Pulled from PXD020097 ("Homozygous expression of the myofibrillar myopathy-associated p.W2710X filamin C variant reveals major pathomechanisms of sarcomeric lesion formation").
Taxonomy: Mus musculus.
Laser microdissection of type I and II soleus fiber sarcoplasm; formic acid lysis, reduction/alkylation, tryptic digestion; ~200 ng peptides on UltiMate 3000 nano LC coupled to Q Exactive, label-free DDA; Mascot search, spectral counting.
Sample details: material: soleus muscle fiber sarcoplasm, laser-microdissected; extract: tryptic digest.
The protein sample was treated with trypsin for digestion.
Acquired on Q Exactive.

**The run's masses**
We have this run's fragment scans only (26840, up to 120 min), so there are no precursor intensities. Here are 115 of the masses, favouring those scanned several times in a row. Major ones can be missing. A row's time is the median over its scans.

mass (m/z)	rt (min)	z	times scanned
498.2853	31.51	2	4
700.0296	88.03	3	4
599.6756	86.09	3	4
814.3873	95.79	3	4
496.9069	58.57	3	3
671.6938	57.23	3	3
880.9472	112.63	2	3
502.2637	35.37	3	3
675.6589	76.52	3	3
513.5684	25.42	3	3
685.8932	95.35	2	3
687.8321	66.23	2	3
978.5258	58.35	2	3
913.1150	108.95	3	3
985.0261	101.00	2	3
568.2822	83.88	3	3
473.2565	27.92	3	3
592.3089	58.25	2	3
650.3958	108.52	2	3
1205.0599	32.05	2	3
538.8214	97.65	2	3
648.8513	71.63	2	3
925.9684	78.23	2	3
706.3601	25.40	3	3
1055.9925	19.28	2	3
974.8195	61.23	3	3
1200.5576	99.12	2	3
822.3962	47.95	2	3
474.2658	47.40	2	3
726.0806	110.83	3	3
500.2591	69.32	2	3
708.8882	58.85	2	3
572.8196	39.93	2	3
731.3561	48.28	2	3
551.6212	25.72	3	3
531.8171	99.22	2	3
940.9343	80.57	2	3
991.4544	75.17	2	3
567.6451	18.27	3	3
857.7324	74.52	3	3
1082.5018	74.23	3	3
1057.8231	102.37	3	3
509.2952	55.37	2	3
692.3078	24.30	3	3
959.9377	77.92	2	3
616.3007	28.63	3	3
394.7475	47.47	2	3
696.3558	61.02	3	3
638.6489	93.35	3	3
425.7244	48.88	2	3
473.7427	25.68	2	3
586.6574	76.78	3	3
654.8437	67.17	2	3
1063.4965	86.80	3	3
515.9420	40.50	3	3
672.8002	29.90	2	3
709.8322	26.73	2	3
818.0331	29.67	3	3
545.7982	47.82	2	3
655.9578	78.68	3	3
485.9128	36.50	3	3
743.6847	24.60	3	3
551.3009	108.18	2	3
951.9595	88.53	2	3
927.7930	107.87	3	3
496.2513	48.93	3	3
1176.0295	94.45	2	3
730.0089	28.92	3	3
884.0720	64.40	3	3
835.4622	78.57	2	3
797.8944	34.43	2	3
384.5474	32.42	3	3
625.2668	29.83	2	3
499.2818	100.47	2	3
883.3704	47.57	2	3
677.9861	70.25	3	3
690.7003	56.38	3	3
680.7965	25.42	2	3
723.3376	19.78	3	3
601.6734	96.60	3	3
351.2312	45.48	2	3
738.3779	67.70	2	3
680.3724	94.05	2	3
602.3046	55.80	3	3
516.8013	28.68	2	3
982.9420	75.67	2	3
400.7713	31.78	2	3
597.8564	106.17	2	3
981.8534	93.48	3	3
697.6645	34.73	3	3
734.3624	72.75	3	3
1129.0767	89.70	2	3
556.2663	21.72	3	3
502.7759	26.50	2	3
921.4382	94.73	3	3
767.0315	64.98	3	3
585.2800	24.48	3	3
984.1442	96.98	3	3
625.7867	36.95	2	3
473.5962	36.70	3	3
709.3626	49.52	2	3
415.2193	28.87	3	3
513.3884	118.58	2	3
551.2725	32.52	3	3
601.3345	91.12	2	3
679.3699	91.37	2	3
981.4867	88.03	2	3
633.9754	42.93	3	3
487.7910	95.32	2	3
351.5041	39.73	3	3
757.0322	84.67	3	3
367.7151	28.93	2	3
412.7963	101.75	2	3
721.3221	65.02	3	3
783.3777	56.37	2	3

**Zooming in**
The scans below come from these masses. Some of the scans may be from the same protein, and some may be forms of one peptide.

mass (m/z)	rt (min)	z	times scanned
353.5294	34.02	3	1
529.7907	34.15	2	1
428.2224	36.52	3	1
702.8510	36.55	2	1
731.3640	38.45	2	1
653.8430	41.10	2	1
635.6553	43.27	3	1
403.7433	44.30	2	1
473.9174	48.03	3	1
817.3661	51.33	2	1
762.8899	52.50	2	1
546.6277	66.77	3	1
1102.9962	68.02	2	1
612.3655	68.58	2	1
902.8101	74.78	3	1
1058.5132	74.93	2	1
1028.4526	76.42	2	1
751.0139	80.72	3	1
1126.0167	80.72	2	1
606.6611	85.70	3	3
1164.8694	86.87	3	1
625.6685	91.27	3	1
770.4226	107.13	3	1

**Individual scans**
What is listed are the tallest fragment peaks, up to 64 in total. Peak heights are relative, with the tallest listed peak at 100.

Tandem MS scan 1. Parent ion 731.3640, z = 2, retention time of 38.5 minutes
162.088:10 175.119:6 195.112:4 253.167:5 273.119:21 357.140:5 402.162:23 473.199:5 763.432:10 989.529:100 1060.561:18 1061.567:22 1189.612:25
Top candidate: [+57.0215]-SQEAPESSTVTLR, probability 0.35 / another sequence or form, probability 0.65
Protein: Obscurin (Obscn, A2AAJ9), if the peptide is right
Assigned peaks:
- y_1, 175.12
- b_2, 273.12
- b_3, 402.16
- b_4, 473.20
- y_7, 763.43
- y_9, 989.53
- y_10, 1060.56
- y_10 iso1, 1061.57
- y_11, 1189.61

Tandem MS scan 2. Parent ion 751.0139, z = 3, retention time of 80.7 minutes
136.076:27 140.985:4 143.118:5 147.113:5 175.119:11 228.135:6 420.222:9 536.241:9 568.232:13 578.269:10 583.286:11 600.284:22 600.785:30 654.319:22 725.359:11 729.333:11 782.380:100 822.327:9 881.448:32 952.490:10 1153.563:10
Top candidate: EDSGQYAAYISNAVGAAYSSAR, probability 0.90
Protein: Obscurin (Obscn, A2AAJ9)
Assigned peaks:
- imm Y, 136.08
- y_1, 175.12
- internal AVG, 228.14
- y_4, 420.22
- y_5, 583.29
- y_6, 654.32
- y_7, 725.36
- y_8, 782.38
- b_8, 822.33
- y_9, 881.45
- y_10, 952.49
- y_12, 1153.56

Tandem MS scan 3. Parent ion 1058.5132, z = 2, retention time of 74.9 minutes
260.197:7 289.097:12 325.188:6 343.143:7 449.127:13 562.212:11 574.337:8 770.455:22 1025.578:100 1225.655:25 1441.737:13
Top candidate: LC[+57.0215]C[+57.0215]QLSEAEPGTPVQWLK, probability 0.90
Protein: Obscurin (Obscn, A2AAJ9)
Assigned peaks:
- y_2, 260.20
- internal C[+57.0215]Q, 289.10
- internal PVQ, 325.19
- internal C[+57.0215]C[+57.0215]Q, 449.13
- b_4, 562.21
- y_4, 574.34
- y_6, 770.46
- y_9, 1025.58
- y_11, 1225.66
- y_13, 1441.74

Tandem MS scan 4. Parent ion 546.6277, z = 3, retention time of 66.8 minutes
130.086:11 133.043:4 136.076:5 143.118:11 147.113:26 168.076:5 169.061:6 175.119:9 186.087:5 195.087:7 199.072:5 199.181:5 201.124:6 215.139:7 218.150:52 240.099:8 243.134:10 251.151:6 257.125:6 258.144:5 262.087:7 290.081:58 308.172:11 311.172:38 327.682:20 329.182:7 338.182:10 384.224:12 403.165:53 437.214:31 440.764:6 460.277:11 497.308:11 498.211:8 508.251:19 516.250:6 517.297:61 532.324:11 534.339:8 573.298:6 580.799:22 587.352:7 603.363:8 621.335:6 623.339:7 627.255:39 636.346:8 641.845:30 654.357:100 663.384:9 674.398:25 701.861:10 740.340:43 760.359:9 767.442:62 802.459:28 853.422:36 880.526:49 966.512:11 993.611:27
Top candidate: QGAVC[+57.0215]ELLIHGLEAK, probability 0.99
Protein: Obscurin (Obscn, A2AAJ9)
Assigned peaks:
- y_1-NH3, 130.09
- imm C(cam), 133.04
- y_1, 147.11
- b_2-H2O, 168.08
- b_2-NH3, 169.06
- b_2, 186.09
- internal HG, 195.09
- y_2-NH3, 201.12
- internal EL-CO, 215.14
- y_2, 218.15
- b_3-NH3, 240.10
- internal EL, 243.13
- internal IH, 251.15
- b_3, 257.13
- internal C[+57.0215]E-CO, 262.09
- internal C[+57.0215]E, 290.08
- internal IHG, 308.17
- y_6++, 327.68
- y_3-H2O, 329.18
- b_4-H2O, 338.18
- y_7++, 384.22
- internal C[+57.0215]EL, 403.17
- internal HGLE, 437.21
- y_8++, 440.76
- y_4, 460.28
- y_9++, 497.31
- b_5-H2O, 498.21
- internal C[+57.0215]ELL, 516.25
- y_5, 517.30
- b_11-H2O++, 580.80
- b_6-H2O, 627.26
- y_6-H2O, 636.35
- y_11++, 641.85
- y_6, 654.36
- b_13-H2O++, 701.86
- b_7-H2O, 740.34
- y_7, 767.44
- b_8-H2O, 853.42
- y_8, 880.53
- b_9-H2O, 966.51
- y_9, 993.61

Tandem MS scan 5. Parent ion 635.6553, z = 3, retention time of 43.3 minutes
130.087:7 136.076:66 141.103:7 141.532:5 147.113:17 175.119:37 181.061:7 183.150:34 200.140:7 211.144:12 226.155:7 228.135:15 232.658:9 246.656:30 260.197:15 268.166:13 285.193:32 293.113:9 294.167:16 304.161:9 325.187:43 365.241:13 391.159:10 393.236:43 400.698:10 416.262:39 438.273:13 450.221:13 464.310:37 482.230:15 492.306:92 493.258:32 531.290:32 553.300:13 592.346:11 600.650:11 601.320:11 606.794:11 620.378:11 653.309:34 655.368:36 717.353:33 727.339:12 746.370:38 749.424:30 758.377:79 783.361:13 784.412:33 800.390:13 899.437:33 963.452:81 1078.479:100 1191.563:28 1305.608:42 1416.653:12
Top candidate: RHVVYEDEQENFVLK, probability 0.99
Protein: Obscurin (Obscn, A2AAJ9)
Assigned peaks:
- y_1-NH3, 130.09
- imm Y, 136.08
- y_1, 147.11
- b_4++, 246.66
- y_2, 260.20
- b_2, 294.17
- a_3, 365.24
- internal ENF, 391.16
- b_3, 393.24
- b_7++, 450.22
- a_4, 464.31
- b_4, 492.31
- y_5, 620.38
- b_5, 655.37
- y_6, 749.42
- b_6, 784.41
- b_7, 899.44

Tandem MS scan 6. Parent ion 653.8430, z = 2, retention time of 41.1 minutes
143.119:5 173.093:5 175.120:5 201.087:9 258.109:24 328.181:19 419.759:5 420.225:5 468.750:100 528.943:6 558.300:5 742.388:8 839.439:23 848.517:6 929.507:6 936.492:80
Top candidate: AEGIPPSPPGAGTR, probability 0.99
Protein: Obscurin (Obscn, A2AAJ9)
Assigned peaks:
- a_2, 173.09
- y_1, 175.12
- b_2, 201.09
- b_3, 258.11
- y_7++, 328.18
- y_9++, 420.23
- y_10++, 468.75
- y_6, 558.30
- y_8, 742.39
- y_9, 839.44
- y_10, 936.49

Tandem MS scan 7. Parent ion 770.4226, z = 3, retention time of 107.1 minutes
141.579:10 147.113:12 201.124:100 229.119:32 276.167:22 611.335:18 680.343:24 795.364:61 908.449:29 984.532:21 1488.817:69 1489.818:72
Top candidate: DILATLGHPLVTGLLDQFETR, probability 0.90
Protein: Obscurin (Obscn, A2AAJ9)
Assigned peaks:
- a_2, 201.12
- b_2, 229.12
- y_2, 276.17
- y_5, 680.34
- y_6, 795.36
- y_7, 908.45
- y_18++, 984.53
- y_13, 1488.82
- y_13 iso1, 1489.82

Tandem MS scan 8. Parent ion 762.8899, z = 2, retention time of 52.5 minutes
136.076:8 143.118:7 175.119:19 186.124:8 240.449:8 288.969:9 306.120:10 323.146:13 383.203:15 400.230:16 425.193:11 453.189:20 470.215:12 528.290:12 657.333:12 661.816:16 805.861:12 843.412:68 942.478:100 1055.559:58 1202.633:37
Top candidate: QGHFIVWEGAPGAR, probability 0.99
Protein: Obscurin (Obscn, A2AAJ9)
Assigned peaks:
- y_1, 175.12
- b_3-NH3, 306.12
- b_3, 323.15
- y_4-NH3, 383.20
- y_4, 400.23
- b_4-NH3, 453.19
- b_4, 470.22
- y_6, 528.29
- y_7, 657.33
- y_8, 843.41
- y_9, 942.48
- y_10, 1055.56
- y_11, 1202.63

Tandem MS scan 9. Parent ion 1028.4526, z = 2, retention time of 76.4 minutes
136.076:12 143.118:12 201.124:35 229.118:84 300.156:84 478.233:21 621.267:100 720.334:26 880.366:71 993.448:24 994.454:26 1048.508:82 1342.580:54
Top candidate: DLAVEDAGEYLC[+57.0215]VC[+57.0215]GQEK, probability 0.90
Protein: Obscurin (Obscn, A2AAJ9)
Assigned peaks:
- imm Y, 136.08
- a_2, 201.12
- b_2, 229.12
- b_3, 300.16
- y_5, 621.27
- y_6, 720.33
- y_7, 880.37
- y_8, 993.45
- y_8 iso1, 994.45
- y_11, 1342.58

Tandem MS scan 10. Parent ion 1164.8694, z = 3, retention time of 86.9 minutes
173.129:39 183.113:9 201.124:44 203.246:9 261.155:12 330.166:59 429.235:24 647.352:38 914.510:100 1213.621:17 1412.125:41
Top candidate: TVEVLEGESC[+57.0215]SFEC[+57.0215]VLSHESPSDPAVWTVGGK, probability 0.60 / another sequence or form, probability 0.40
Protein: Obscurin (Obscn, A2AAJ9), if the peptide is right
Assigned peaks:
- a_2, 173.13
- b_2-H2O, 183.11
- b_2, 201.12
- y_3, 261.16
- b_3, 330.17
- b_4, 429.24
- y_6, 647.35
- y_9, 914.51
- y_12, 1213.62

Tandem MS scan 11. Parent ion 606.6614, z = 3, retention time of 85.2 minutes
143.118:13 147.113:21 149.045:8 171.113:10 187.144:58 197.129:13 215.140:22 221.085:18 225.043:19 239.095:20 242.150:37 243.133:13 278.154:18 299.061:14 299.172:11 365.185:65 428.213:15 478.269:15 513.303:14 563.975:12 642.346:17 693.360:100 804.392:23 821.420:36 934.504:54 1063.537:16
Top candidate: TLQGLEIELQSQLSMK, probability 0.50 / TIQGLEIELQSQLSMK, probability 0.50
These differ only by I and L, which have the same mass.
Assigned peaks (best match):
- internal GL-CO, 143.12
- y_1, 147.11
- internal GL, 171.11
- a_2, 187.14
- b_2-H2O, 197.13
- b_2, 215.14
- internal LQ, 242.15
- internal LE, 243.13
- y_2, 278.15
- internal LQG, 299.17
- y_3, 365.19
- internal QGLE, 428.21
- y_4, 478.27
- b_5, 513.30
- b_6, 642.35
- y_6, 693.36
- y_7-NH3, 804.39
- y_7, 821.42
- y_8, 934.50
- y_9, 1063.54

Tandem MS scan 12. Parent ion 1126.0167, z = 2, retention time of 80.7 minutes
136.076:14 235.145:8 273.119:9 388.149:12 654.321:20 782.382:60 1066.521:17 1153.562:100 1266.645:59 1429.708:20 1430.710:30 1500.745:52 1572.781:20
Same neutral mass as scan 2, in a different charge state and at about the same time. The peaks in common include that scan's y_6, y_8 and y_12.
Top candidate: EDSGQYAAYISNAVGAAYSSAR, probability 0.90
Protein: Obscurin (Obscn, A2AAJ9)
Assigned peaks:
- imm Y, 136.08
- internal SGQ, 273.12
- internal DSGQ, 388.15
- y_6, 654.32
- y_8, 782.38
- y_11, 1066.52
- y_12, 1153.56
- y_13, 1266.65
- y_14, 1429.71
- y_14 iso1, 1430.71
- y_15, 1500.75

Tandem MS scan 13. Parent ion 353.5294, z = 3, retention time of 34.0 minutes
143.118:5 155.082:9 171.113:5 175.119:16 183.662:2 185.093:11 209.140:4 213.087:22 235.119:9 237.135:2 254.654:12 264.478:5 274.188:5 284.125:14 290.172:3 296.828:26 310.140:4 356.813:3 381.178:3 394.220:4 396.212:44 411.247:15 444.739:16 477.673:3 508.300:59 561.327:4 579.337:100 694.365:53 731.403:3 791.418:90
Top candidate: LGPPDAPHVR, probability 0.99
Protein: Obscurin (Obscn, A2AAJ9)
Assigned peaks:
- a_2, 143.12
- internal GP, 155.08
- b_2, 171.11
- y_1, 175.12
- internal PD-CO, 185.09
- internal HV-CO, 209.14
- internal PD, 213.09
- internal PH, 235.12
- internal HV, 237.14
- y_4++, 254.65
- y_7+++, 264.48
- y_2, 274.19
- internal PDA, 284.13
- y_5++, 290.17
- y_8+++, 296.83
- internal PPD, 310.14
- internal PPDA, 381.18
- y_3-NH3, 394.22
- y_7++, 396.21
- y_3, 411.25
- y_8++, 444.74
- y_4, 508.30
- y_5, 579.34
- y_6, 694.37
- y_7, 791.42

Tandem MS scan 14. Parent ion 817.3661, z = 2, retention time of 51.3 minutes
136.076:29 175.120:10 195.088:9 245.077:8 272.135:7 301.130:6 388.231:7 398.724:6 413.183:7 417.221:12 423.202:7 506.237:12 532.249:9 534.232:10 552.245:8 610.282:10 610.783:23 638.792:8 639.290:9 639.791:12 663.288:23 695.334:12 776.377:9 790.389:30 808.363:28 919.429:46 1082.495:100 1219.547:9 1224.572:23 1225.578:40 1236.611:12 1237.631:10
Top candidate: EDLGHYEC[+57.0215]ELVNR, probability 0.99
Protein: Obscurin (Obscn, A2AAJ9)
Assigned peaks:
- imm Y, 136.08
- y_1, 175.12
- internal GH, 195.09
- b_2, 245.08
- y_2-NH3, 272.14
- internal HY, 301.13
- y_3, 388.23
- internal DLGH, 423.20
- b_5-H2O, 534.23
- b_5, 552.25
- y_9++, 610.28
- y_10++, 638.79
- y_10++ iso1, 639.29
- y_10++ iso2, 639.79
- y_11++, 695.33
- y_6, 790.39
- p-H2O++, 808.36
- y_7, 919.43
- y_8, 1082.50
- y_9, 1219.55

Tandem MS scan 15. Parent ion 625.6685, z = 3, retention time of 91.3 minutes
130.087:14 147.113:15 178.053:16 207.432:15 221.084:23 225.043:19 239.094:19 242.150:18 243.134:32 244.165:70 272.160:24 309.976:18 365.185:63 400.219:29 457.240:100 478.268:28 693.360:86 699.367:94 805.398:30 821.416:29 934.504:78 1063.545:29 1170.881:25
Top candidate: [+57.0215]-TLQGLEIELQSQLSMK, probability 0.45 / [+57.0215]-TIQGLEIELQSQLSMK, probability 0.25 / another sequence or form, probability 0.30
These differ only by I and L, which have the same mass.
Assigned peaks (best match):
- y_1-NH3, 130.09
- y_1, 147.11
- internal LQ, 242.15
- internal LE, 243.13
- a_2, 244.17
- b_2, 272.16
- y_3, 365.19
- b_3, 400.22
- b_4, 457.24
- y_4, 478.27
- y_6, 693.36
- b_6, 699.37
- y_7, 821.42
- y_8, 934.50
- y_9, 1063.55

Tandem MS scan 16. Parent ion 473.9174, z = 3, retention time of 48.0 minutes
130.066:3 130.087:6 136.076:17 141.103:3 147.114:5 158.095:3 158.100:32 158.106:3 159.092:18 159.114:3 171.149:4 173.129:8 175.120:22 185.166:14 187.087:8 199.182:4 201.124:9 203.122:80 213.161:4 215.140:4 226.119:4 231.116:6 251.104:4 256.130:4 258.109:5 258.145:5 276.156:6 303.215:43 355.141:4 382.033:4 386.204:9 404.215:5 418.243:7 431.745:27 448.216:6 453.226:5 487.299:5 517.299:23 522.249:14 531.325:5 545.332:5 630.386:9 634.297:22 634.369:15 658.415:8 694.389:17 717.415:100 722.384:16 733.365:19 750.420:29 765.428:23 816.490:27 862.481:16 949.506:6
Top candidate: QGWVSPAYLDKR, probability 0.99
Protein: Obscurin (Obscn, A2AAJ9)
Assigned peaks:
- imm Y, 136.08
- a_2, 158.10
- imm W, 159.09
- y_1, 175.12
- internal SPA, 256.13
- y_2, 303.22
- b_3-NH3, 355.14
- y_3, 418.24
- y_7++, 431.75
- b_4-H2O, 453.23
- y_4, 531.33
- y_5, 694.39
- y_6, 765.43
- y_7, 862.48
- y_8, 949.51
Probably co-isolated: MVSLLQEK (2+), giving y_1 147.11, b_2 231.12, y_2 276.16, y_3 404.22, y_4 517.30, y_5 630.39, y_6 717.42, y_7 816.49

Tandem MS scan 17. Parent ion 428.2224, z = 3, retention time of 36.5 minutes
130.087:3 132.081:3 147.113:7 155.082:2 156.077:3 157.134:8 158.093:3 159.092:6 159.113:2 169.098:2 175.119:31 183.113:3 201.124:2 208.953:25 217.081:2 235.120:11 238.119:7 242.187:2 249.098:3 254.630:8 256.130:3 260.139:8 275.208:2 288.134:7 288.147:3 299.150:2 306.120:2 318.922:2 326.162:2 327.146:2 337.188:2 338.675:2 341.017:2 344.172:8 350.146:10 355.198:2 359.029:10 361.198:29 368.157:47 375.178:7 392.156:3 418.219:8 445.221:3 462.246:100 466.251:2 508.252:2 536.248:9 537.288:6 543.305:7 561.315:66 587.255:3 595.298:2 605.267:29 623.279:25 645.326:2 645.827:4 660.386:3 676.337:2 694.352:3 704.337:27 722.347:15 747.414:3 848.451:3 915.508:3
Top candidate: TEHPASVVTWR, probability 0.99
Protein: Obscurin (Obscn, A2AAJ9)
Assigned peaks:
- y_1-NH3, 158.09
- imm W, 159.09
- internal PA, 169.10
- y_1, 175.12
- internal VT-H2O, 183.11
- internal VT, 201.12
- internal HP, 235.12
- internal PAS-H2O, 238.12
- internal PAS, 256.13
- internal TW-CO, 260.14
- internal TW, 288.13
- y_2-NH3, 344.17
- b_3-H2O, 350.15
- internal PASV, 355.20
- y_2, 361.20
- b_3, 368.16
- y_3-NH3, 445.22
- y_3, 462.25
- a_5, 508.25
- b_5, 536.25
- y_4-H2O, 543.31
- y_4, 561.32
- b_6-H2O, 605.27
- b_6, 623.28
- y_5, 660.39
- a_7, 694.35
- b_7-H2O, 704.34
- b_7, 722.35
- y_6, 747.41
- y_8, 915.51

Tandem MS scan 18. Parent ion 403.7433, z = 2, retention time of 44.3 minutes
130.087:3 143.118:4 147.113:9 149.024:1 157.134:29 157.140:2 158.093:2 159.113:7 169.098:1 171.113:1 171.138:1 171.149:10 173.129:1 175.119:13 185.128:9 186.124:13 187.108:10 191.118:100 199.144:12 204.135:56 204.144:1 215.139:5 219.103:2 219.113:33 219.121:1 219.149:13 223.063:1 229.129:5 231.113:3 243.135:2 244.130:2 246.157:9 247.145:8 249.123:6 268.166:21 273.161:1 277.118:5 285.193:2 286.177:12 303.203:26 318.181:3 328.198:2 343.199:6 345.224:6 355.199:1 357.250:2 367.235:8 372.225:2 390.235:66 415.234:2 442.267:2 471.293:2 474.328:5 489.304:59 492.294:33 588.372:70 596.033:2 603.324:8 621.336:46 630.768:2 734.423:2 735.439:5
Top candidate: AFVVSVGK, probability 0.99
Protein: Obscurin (Obscn, A2AAJ9)
Assigned peaks:
- y_1-NH3, 130.09
- y_1, 147.11
- internal VV-CO, 171.15
- y_2-H2O, 186.12
- y_2-NH3, 187.11
- a_2, 191.12
- internal VV, 199.14
- y_2, 204.14
- b_2, 219.11
- internal FV-CO, 219.15
- internal SVG, 244.13
- internal FV, 247.15
- y_3-H2O, 285.19
- y_3-NH3, 286.18
- y_3, 303.20
- b_3, 318.18
- internal VSVG, 343.20
- y_4-H2O, 372.23
- y_4, 390.24
- y_5-H2O, 471.29
- y_5, 489.30
- y_6, 588.37
- y_7, 735.44
Probably co-isolated: ALEFVAR (2+), giving y_1 175.12, b_2 185.13, y_2 246.16, y_3 345.22, y_4 492.29, y_5 621.34, y_6 734.42

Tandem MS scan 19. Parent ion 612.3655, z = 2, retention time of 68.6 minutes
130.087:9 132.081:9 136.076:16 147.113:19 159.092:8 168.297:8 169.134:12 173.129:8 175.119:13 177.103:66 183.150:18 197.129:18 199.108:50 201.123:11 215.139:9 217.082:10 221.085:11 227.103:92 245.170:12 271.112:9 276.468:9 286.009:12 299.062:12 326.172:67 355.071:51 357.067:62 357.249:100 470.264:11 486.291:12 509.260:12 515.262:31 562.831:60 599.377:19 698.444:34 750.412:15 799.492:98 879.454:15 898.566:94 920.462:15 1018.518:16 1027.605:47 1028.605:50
Top candidate: VPEVTVLEPLK, probability 0.99
Protein: Obscurin (Obscn, A2AAJ9)
Assigned peaks:
- y_1-NH3, 130.09
- y_1, 147.11
- a_2, 169.13
- internal VT-CO, 173.13
- b_2, 197.13
- internal PE-CO, 199.11
- internal VT, 201.12
- internal PE, 227.10
- b_3, 326.17
- y_3, 357.25
- y_4, 486.29
- y_10++, 562.83
- y_5, 599.38
- y_6, 698.44
- y_7, 799.49
- y_8, 898.57
- y_9, 1027.61
- y_9 iso1, 1028.61

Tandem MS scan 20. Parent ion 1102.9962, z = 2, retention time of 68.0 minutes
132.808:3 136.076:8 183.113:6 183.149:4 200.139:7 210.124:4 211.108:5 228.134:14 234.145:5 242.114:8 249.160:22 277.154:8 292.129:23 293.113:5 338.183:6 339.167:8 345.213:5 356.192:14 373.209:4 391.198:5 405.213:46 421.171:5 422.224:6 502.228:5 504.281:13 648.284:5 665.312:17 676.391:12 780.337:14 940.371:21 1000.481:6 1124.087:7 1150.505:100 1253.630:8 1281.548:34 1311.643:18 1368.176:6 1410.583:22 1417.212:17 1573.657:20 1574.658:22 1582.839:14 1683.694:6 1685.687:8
Top candidate: LYQVQYEMPLC[+57.0215]DQDSTSK, probability 0.99
Protein: Synaptophysin-like protein 2 (Sypl2, O89104)
Assigned peaks:
- imm Y, 136.08
- internal QV-CO, 200.14
- internal QV, 228.13
- y_2, 234.15
- a_2, 249.16
- b_2, 277.15
- internal YQ, 292.13
- internal YE, 293.11
- internal QVQ, 356.19
- internal YQV, 391.20
- b_3, 405.21
- internal QYE, 421.17
- y_4, 422.22
- b_4, 504.28
- y_6-NH3, 648.28
- y_6, 665.31
- y_7, 780.34
- y_8, 940.37
- y_10, 1150.51
- y_11, 1281.55
- y_12, 1410.58
- y_13, 1573.66
- y_13 iso1, 1574.66
- y_14-H2O, 1683.69

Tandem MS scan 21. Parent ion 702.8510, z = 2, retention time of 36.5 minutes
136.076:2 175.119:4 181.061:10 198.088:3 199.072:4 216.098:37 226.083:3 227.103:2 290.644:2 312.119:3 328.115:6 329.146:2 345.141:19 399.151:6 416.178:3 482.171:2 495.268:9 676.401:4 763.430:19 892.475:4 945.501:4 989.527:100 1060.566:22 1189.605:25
Top candidate: SQEAPESSTVTLR, probability 0.99
Protein: Obscurin (Obscn, A2AAJ9)
Assigned peaks:
- y_1, 175.12
- b_2-H2O, 198.09
- b_2-NH3, 199.07
- b_2, 216.10
- internal PE, 227.10
- b_3-NH3, 328.12
- internal QEA, 329.15
- b_3, 345.14
- b_4-NH3, 399.15
- b_4, 416.18
- y_9++, 495.27
- y_6, 676.40
- y_7, 763.43
- y_8, 892.48
- y_9, 989.53
- y_10, 1060.57
- y_11, 1189.61

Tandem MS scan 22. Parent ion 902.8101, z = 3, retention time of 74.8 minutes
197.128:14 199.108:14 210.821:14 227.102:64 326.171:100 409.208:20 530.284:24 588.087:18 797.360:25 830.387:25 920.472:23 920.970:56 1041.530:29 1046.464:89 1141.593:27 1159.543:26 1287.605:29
Top candidate: VPEVTVLEPLKDVQLSEGQDAHFR, probability 0.90
Protein: Obscurin (Obscn, A2AAJ9)
Assigned peaks:
- b_2, 197.13
- internal PE-CO, 199.11
- internal PE, 227.10
- b_3, 326.17
- y_4, 530.28
- y_7, 830.39
- y_16++, 920.47
- y_18++, 1041.53
- y_9, 1046.46
- y_20++, 1141.59
- y_10, 1159.54
- y_11, 1287.61

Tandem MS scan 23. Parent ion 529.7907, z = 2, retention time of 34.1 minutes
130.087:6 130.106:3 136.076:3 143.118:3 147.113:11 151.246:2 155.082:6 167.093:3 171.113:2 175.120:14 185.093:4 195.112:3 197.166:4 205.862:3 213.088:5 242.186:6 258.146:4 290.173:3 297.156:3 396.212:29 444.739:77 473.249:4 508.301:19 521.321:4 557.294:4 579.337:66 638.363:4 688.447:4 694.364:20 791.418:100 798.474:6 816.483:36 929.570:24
Same neutral mass as scan 13, at another charge and at about the same time. The peaks in common include scan 13's y_1, y_4, y_5, y_5++, y_6, y_7, y_7++ and y_8++.
Top candidate: LGPPDAPHVR, probability 0.99
Protein: Obscurin (Obscn, A2AAJ9)
Assigned peaks:
- a_2, 143.12
- internal GP, 155.08
- b_2, 171.11
- y_1, 175.12
- internal PD-CO, 185.09
- internal PP, 195.11
- internal PD, 213.09
- y_5++, 290.17
- y_7++, 396.21
- y_8++, 444.74
- y_9++, 473.25
- y_4, 508.30
- y_5, 579.34
- y_6, 694.36
- y_7, 791.42

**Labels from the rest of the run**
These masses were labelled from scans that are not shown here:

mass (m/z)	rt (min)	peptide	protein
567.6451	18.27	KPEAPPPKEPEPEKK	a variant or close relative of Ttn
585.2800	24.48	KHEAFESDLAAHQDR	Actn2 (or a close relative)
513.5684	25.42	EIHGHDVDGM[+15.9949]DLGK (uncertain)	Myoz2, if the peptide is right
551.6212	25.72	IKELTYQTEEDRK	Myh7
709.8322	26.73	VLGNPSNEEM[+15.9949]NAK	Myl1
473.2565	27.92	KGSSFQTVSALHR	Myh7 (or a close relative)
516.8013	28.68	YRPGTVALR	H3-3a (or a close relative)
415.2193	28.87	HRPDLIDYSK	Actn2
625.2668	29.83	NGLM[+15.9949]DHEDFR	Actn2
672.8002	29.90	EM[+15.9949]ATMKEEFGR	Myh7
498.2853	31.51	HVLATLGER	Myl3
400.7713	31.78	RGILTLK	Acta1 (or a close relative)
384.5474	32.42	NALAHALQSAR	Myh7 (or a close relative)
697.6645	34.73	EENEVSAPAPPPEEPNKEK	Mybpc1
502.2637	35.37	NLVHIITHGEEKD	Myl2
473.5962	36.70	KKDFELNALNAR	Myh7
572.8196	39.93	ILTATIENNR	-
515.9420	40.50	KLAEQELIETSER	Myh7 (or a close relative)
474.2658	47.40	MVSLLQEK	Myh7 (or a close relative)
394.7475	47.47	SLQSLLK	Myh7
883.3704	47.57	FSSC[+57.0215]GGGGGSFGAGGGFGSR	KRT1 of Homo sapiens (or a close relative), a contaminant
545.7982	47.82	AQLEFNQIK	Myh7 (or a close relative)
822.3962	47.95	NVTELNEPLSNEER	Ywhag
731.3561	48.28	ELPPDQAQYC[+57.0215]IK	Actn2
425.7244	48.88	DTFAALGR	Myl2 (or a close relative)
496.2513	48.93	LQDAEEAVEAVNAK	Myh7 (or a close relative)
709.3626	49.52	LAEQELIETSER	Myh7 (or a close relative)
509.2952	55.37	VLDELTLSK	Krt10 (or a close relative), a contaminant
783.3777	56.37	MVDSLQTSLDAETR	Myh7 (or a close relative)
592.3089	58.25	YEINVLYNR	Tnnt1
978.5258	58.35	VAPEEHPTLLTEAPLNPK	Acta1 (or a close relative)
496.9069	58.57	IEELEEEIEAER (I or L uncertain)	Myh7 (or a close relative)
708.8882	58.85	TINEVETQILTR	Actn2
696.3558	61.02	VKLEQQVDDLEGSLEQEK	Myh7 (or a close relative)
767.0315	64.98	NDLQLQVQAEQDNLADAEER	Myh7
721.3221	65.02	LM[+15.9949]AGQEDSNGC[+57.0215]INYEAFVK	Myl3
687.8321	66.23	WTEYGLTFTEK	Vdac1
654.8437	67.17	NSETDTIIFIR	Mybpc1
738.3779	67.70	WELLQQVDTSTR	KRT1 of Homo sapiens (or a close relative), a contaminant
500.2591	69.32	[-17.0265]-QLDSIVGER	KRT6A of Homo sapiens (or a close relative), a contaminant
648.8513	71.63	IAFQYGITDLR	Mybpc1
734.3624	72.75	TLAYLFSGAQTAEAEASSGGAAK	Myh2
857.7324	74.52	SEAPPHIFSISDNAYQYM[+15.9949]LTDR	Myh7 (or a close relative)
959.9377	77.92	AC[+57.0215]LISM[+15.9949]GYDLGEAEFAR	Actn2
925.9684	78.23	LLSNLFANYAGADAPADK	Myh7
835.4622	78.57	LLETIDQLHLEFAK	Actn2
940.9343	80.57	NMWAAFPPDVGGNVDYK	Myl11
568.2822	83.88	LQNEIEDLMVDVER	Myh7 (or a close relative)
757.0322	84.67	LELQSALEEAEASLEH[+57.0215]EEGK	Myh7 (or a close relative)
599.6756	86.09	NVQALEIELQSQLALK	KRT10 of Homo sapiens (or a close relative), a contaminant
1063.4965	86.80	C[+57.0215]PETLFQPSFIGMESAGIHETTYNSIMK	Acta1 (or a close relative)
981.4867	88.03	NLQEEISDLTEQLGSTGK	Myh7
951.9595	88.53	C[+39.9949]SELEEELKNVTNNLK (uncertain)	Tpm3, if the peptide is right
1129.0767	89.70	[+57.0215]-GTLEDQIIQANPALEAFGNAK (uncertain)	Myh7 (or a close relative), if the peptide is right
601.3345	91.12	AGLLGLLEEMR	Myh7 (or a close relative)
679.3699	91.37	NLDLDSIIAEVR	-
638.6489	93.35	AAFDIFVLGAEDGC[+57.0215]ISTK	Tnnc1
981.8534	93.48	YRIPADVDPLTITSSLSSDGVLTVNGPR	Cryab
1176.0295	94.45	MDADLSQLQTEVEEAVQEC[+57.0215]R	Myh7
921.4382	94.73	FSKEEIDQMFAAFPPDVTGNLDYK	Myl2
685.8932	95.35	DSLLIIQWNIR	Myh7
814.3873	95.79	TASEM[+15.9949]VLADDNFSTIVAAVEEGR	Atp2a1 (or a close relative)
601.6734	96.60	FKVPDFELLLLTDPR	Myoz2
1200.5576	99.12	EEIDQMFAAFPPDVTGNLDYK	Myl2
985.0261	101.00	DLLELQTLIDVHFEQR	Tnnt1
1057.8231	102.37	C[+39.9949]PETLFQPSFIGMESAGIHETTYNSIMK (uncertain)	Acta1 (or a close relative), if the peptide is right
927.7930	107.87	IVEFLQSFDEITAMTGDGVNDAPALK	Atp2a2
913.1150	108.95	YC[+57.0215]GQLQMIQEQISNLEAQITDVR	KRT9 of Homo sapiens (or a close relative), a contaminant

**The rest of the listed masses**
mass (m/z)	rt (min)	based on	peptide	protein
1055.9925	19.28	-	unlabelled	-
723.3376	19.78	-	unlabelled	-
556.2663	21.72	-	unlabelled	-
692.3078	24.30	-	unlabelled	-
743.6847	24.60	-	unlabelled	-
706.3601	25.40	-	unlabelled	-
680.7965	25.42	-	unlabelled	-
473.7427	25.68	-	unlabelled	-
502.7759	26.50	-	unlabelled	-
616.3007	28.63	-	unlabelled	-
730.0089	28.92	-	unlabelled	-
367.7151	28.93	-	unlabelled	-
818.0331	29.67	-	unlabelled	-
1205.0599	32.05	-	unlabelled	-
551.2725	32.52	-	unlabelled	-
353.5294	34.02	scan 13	LGPPDAPHVR	Obscn
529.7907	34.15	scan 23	LGPPDAPHVR	Obscn
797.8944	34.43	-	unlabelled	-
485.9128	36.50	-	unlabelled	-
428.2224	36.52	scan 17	TEHPASVVTWR	Obscn
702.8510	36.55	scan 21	SQEAPESSTVTLR	Obscn
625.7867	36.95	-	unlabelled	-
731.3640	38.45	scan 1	[+57.0215]-SQEAPESSTVTLR (only a guess)	Obscn, if the peptide is right
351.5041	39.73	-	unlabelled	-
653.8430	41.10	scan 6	AEGIPPSPPGAGTR	Obscn
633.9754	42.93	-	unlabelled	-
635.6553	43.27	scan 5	RHVVYEDEQENFVLK	Obscn
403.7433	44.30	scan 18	AFVVSVGK	Obscn
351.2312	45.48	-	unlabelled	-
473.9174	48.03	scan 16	QGWVSPAYLDKR	Obscn
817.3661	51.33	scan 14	EDLGHYEC[+57.0215]ELVNR	Obscn
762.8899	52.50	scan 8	QGHFIVWEGAPGAR	Obscn
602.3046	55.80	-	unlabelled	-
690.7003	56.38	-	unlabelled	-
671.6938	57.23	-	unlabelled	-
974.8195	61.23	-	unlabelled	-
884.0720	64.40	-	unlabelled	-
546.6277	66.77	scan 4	QGAVC[+57.0215]ELLIHGLEAK	Obscn
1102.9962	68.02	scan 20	LYQVQYEMPLC[+57.0215]DQDSTSK	Sypl2
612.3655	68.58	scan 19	VPEVTVLEPLK	Obscn
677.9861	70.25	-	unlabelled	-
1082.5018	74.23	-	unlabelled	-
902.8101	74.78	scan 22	VPEVTVLEPLKDVQLSEGQDAHFR	Obscn
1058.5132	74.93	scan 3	LC[+57.0215]C[+57.0215]QLSEAEPGTPVQWLK	Obscn
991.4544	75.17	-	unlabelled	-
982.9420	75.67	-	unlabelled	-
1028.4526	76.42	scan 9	DLAVEDAGEYLC[+57.0215]VC[+57.0215]GQEK	Obscn
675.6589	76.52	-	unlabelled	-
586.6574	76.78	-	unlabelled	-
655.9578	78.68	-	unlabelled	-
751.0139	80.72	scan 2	EDSGQYAAYISNAVGAAYSSAR	Obscn
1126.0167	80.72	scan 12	EDSGQYAAYISNAVGAAYSSAR	Obscn
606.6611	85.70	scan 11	TLQGLEIELQSQLSMK (I or L uncertain)	-
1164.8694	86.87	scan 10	TVEVLEGESC[+57.0215]SFEC[+57.0215]VLSHESPSDPAVWTVGGK (uncertain)	Obscn, if the peptide is right
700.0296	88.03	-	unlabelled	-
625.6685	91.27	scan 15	[+57.0215]-TLQGLEIELQSQLSMK (only a guess)	-
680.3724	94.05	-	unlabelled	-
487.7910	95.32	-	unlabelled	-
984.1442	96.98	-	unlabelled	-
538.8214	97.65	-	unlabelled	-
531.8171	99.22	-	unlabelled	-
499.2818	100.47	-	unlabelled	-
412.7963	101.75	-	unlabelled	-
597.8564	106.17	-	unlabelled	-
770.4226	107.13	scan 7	DILATLGHPLVTGLLDQFETR	Obscn
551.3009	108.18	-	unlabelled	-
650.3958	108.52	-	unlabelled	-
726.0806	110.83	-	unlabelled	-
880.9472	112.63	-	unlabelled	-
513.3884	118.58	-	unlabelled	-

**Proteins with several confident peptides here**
- Scans 2, 3, 4, 5, 6, 7, 8, 9, 12, 13, 14, 16, 17, 18, 19, 21, 22 and 23: 16 peptides of Obscurin (Obscn, A2AAJ9). These scans cover residues 17-24, 149-158, 230-243, 281-295, 3371-3381, 4542-4559, 4755-4767, 5032-5049, 5065-5079, 5193-5216, 6275-6296, 6603-6614, 6848-6861, 7124-7136 and 7462-7482 of its 8886 residues. Scans 1 and 10 may belong here too.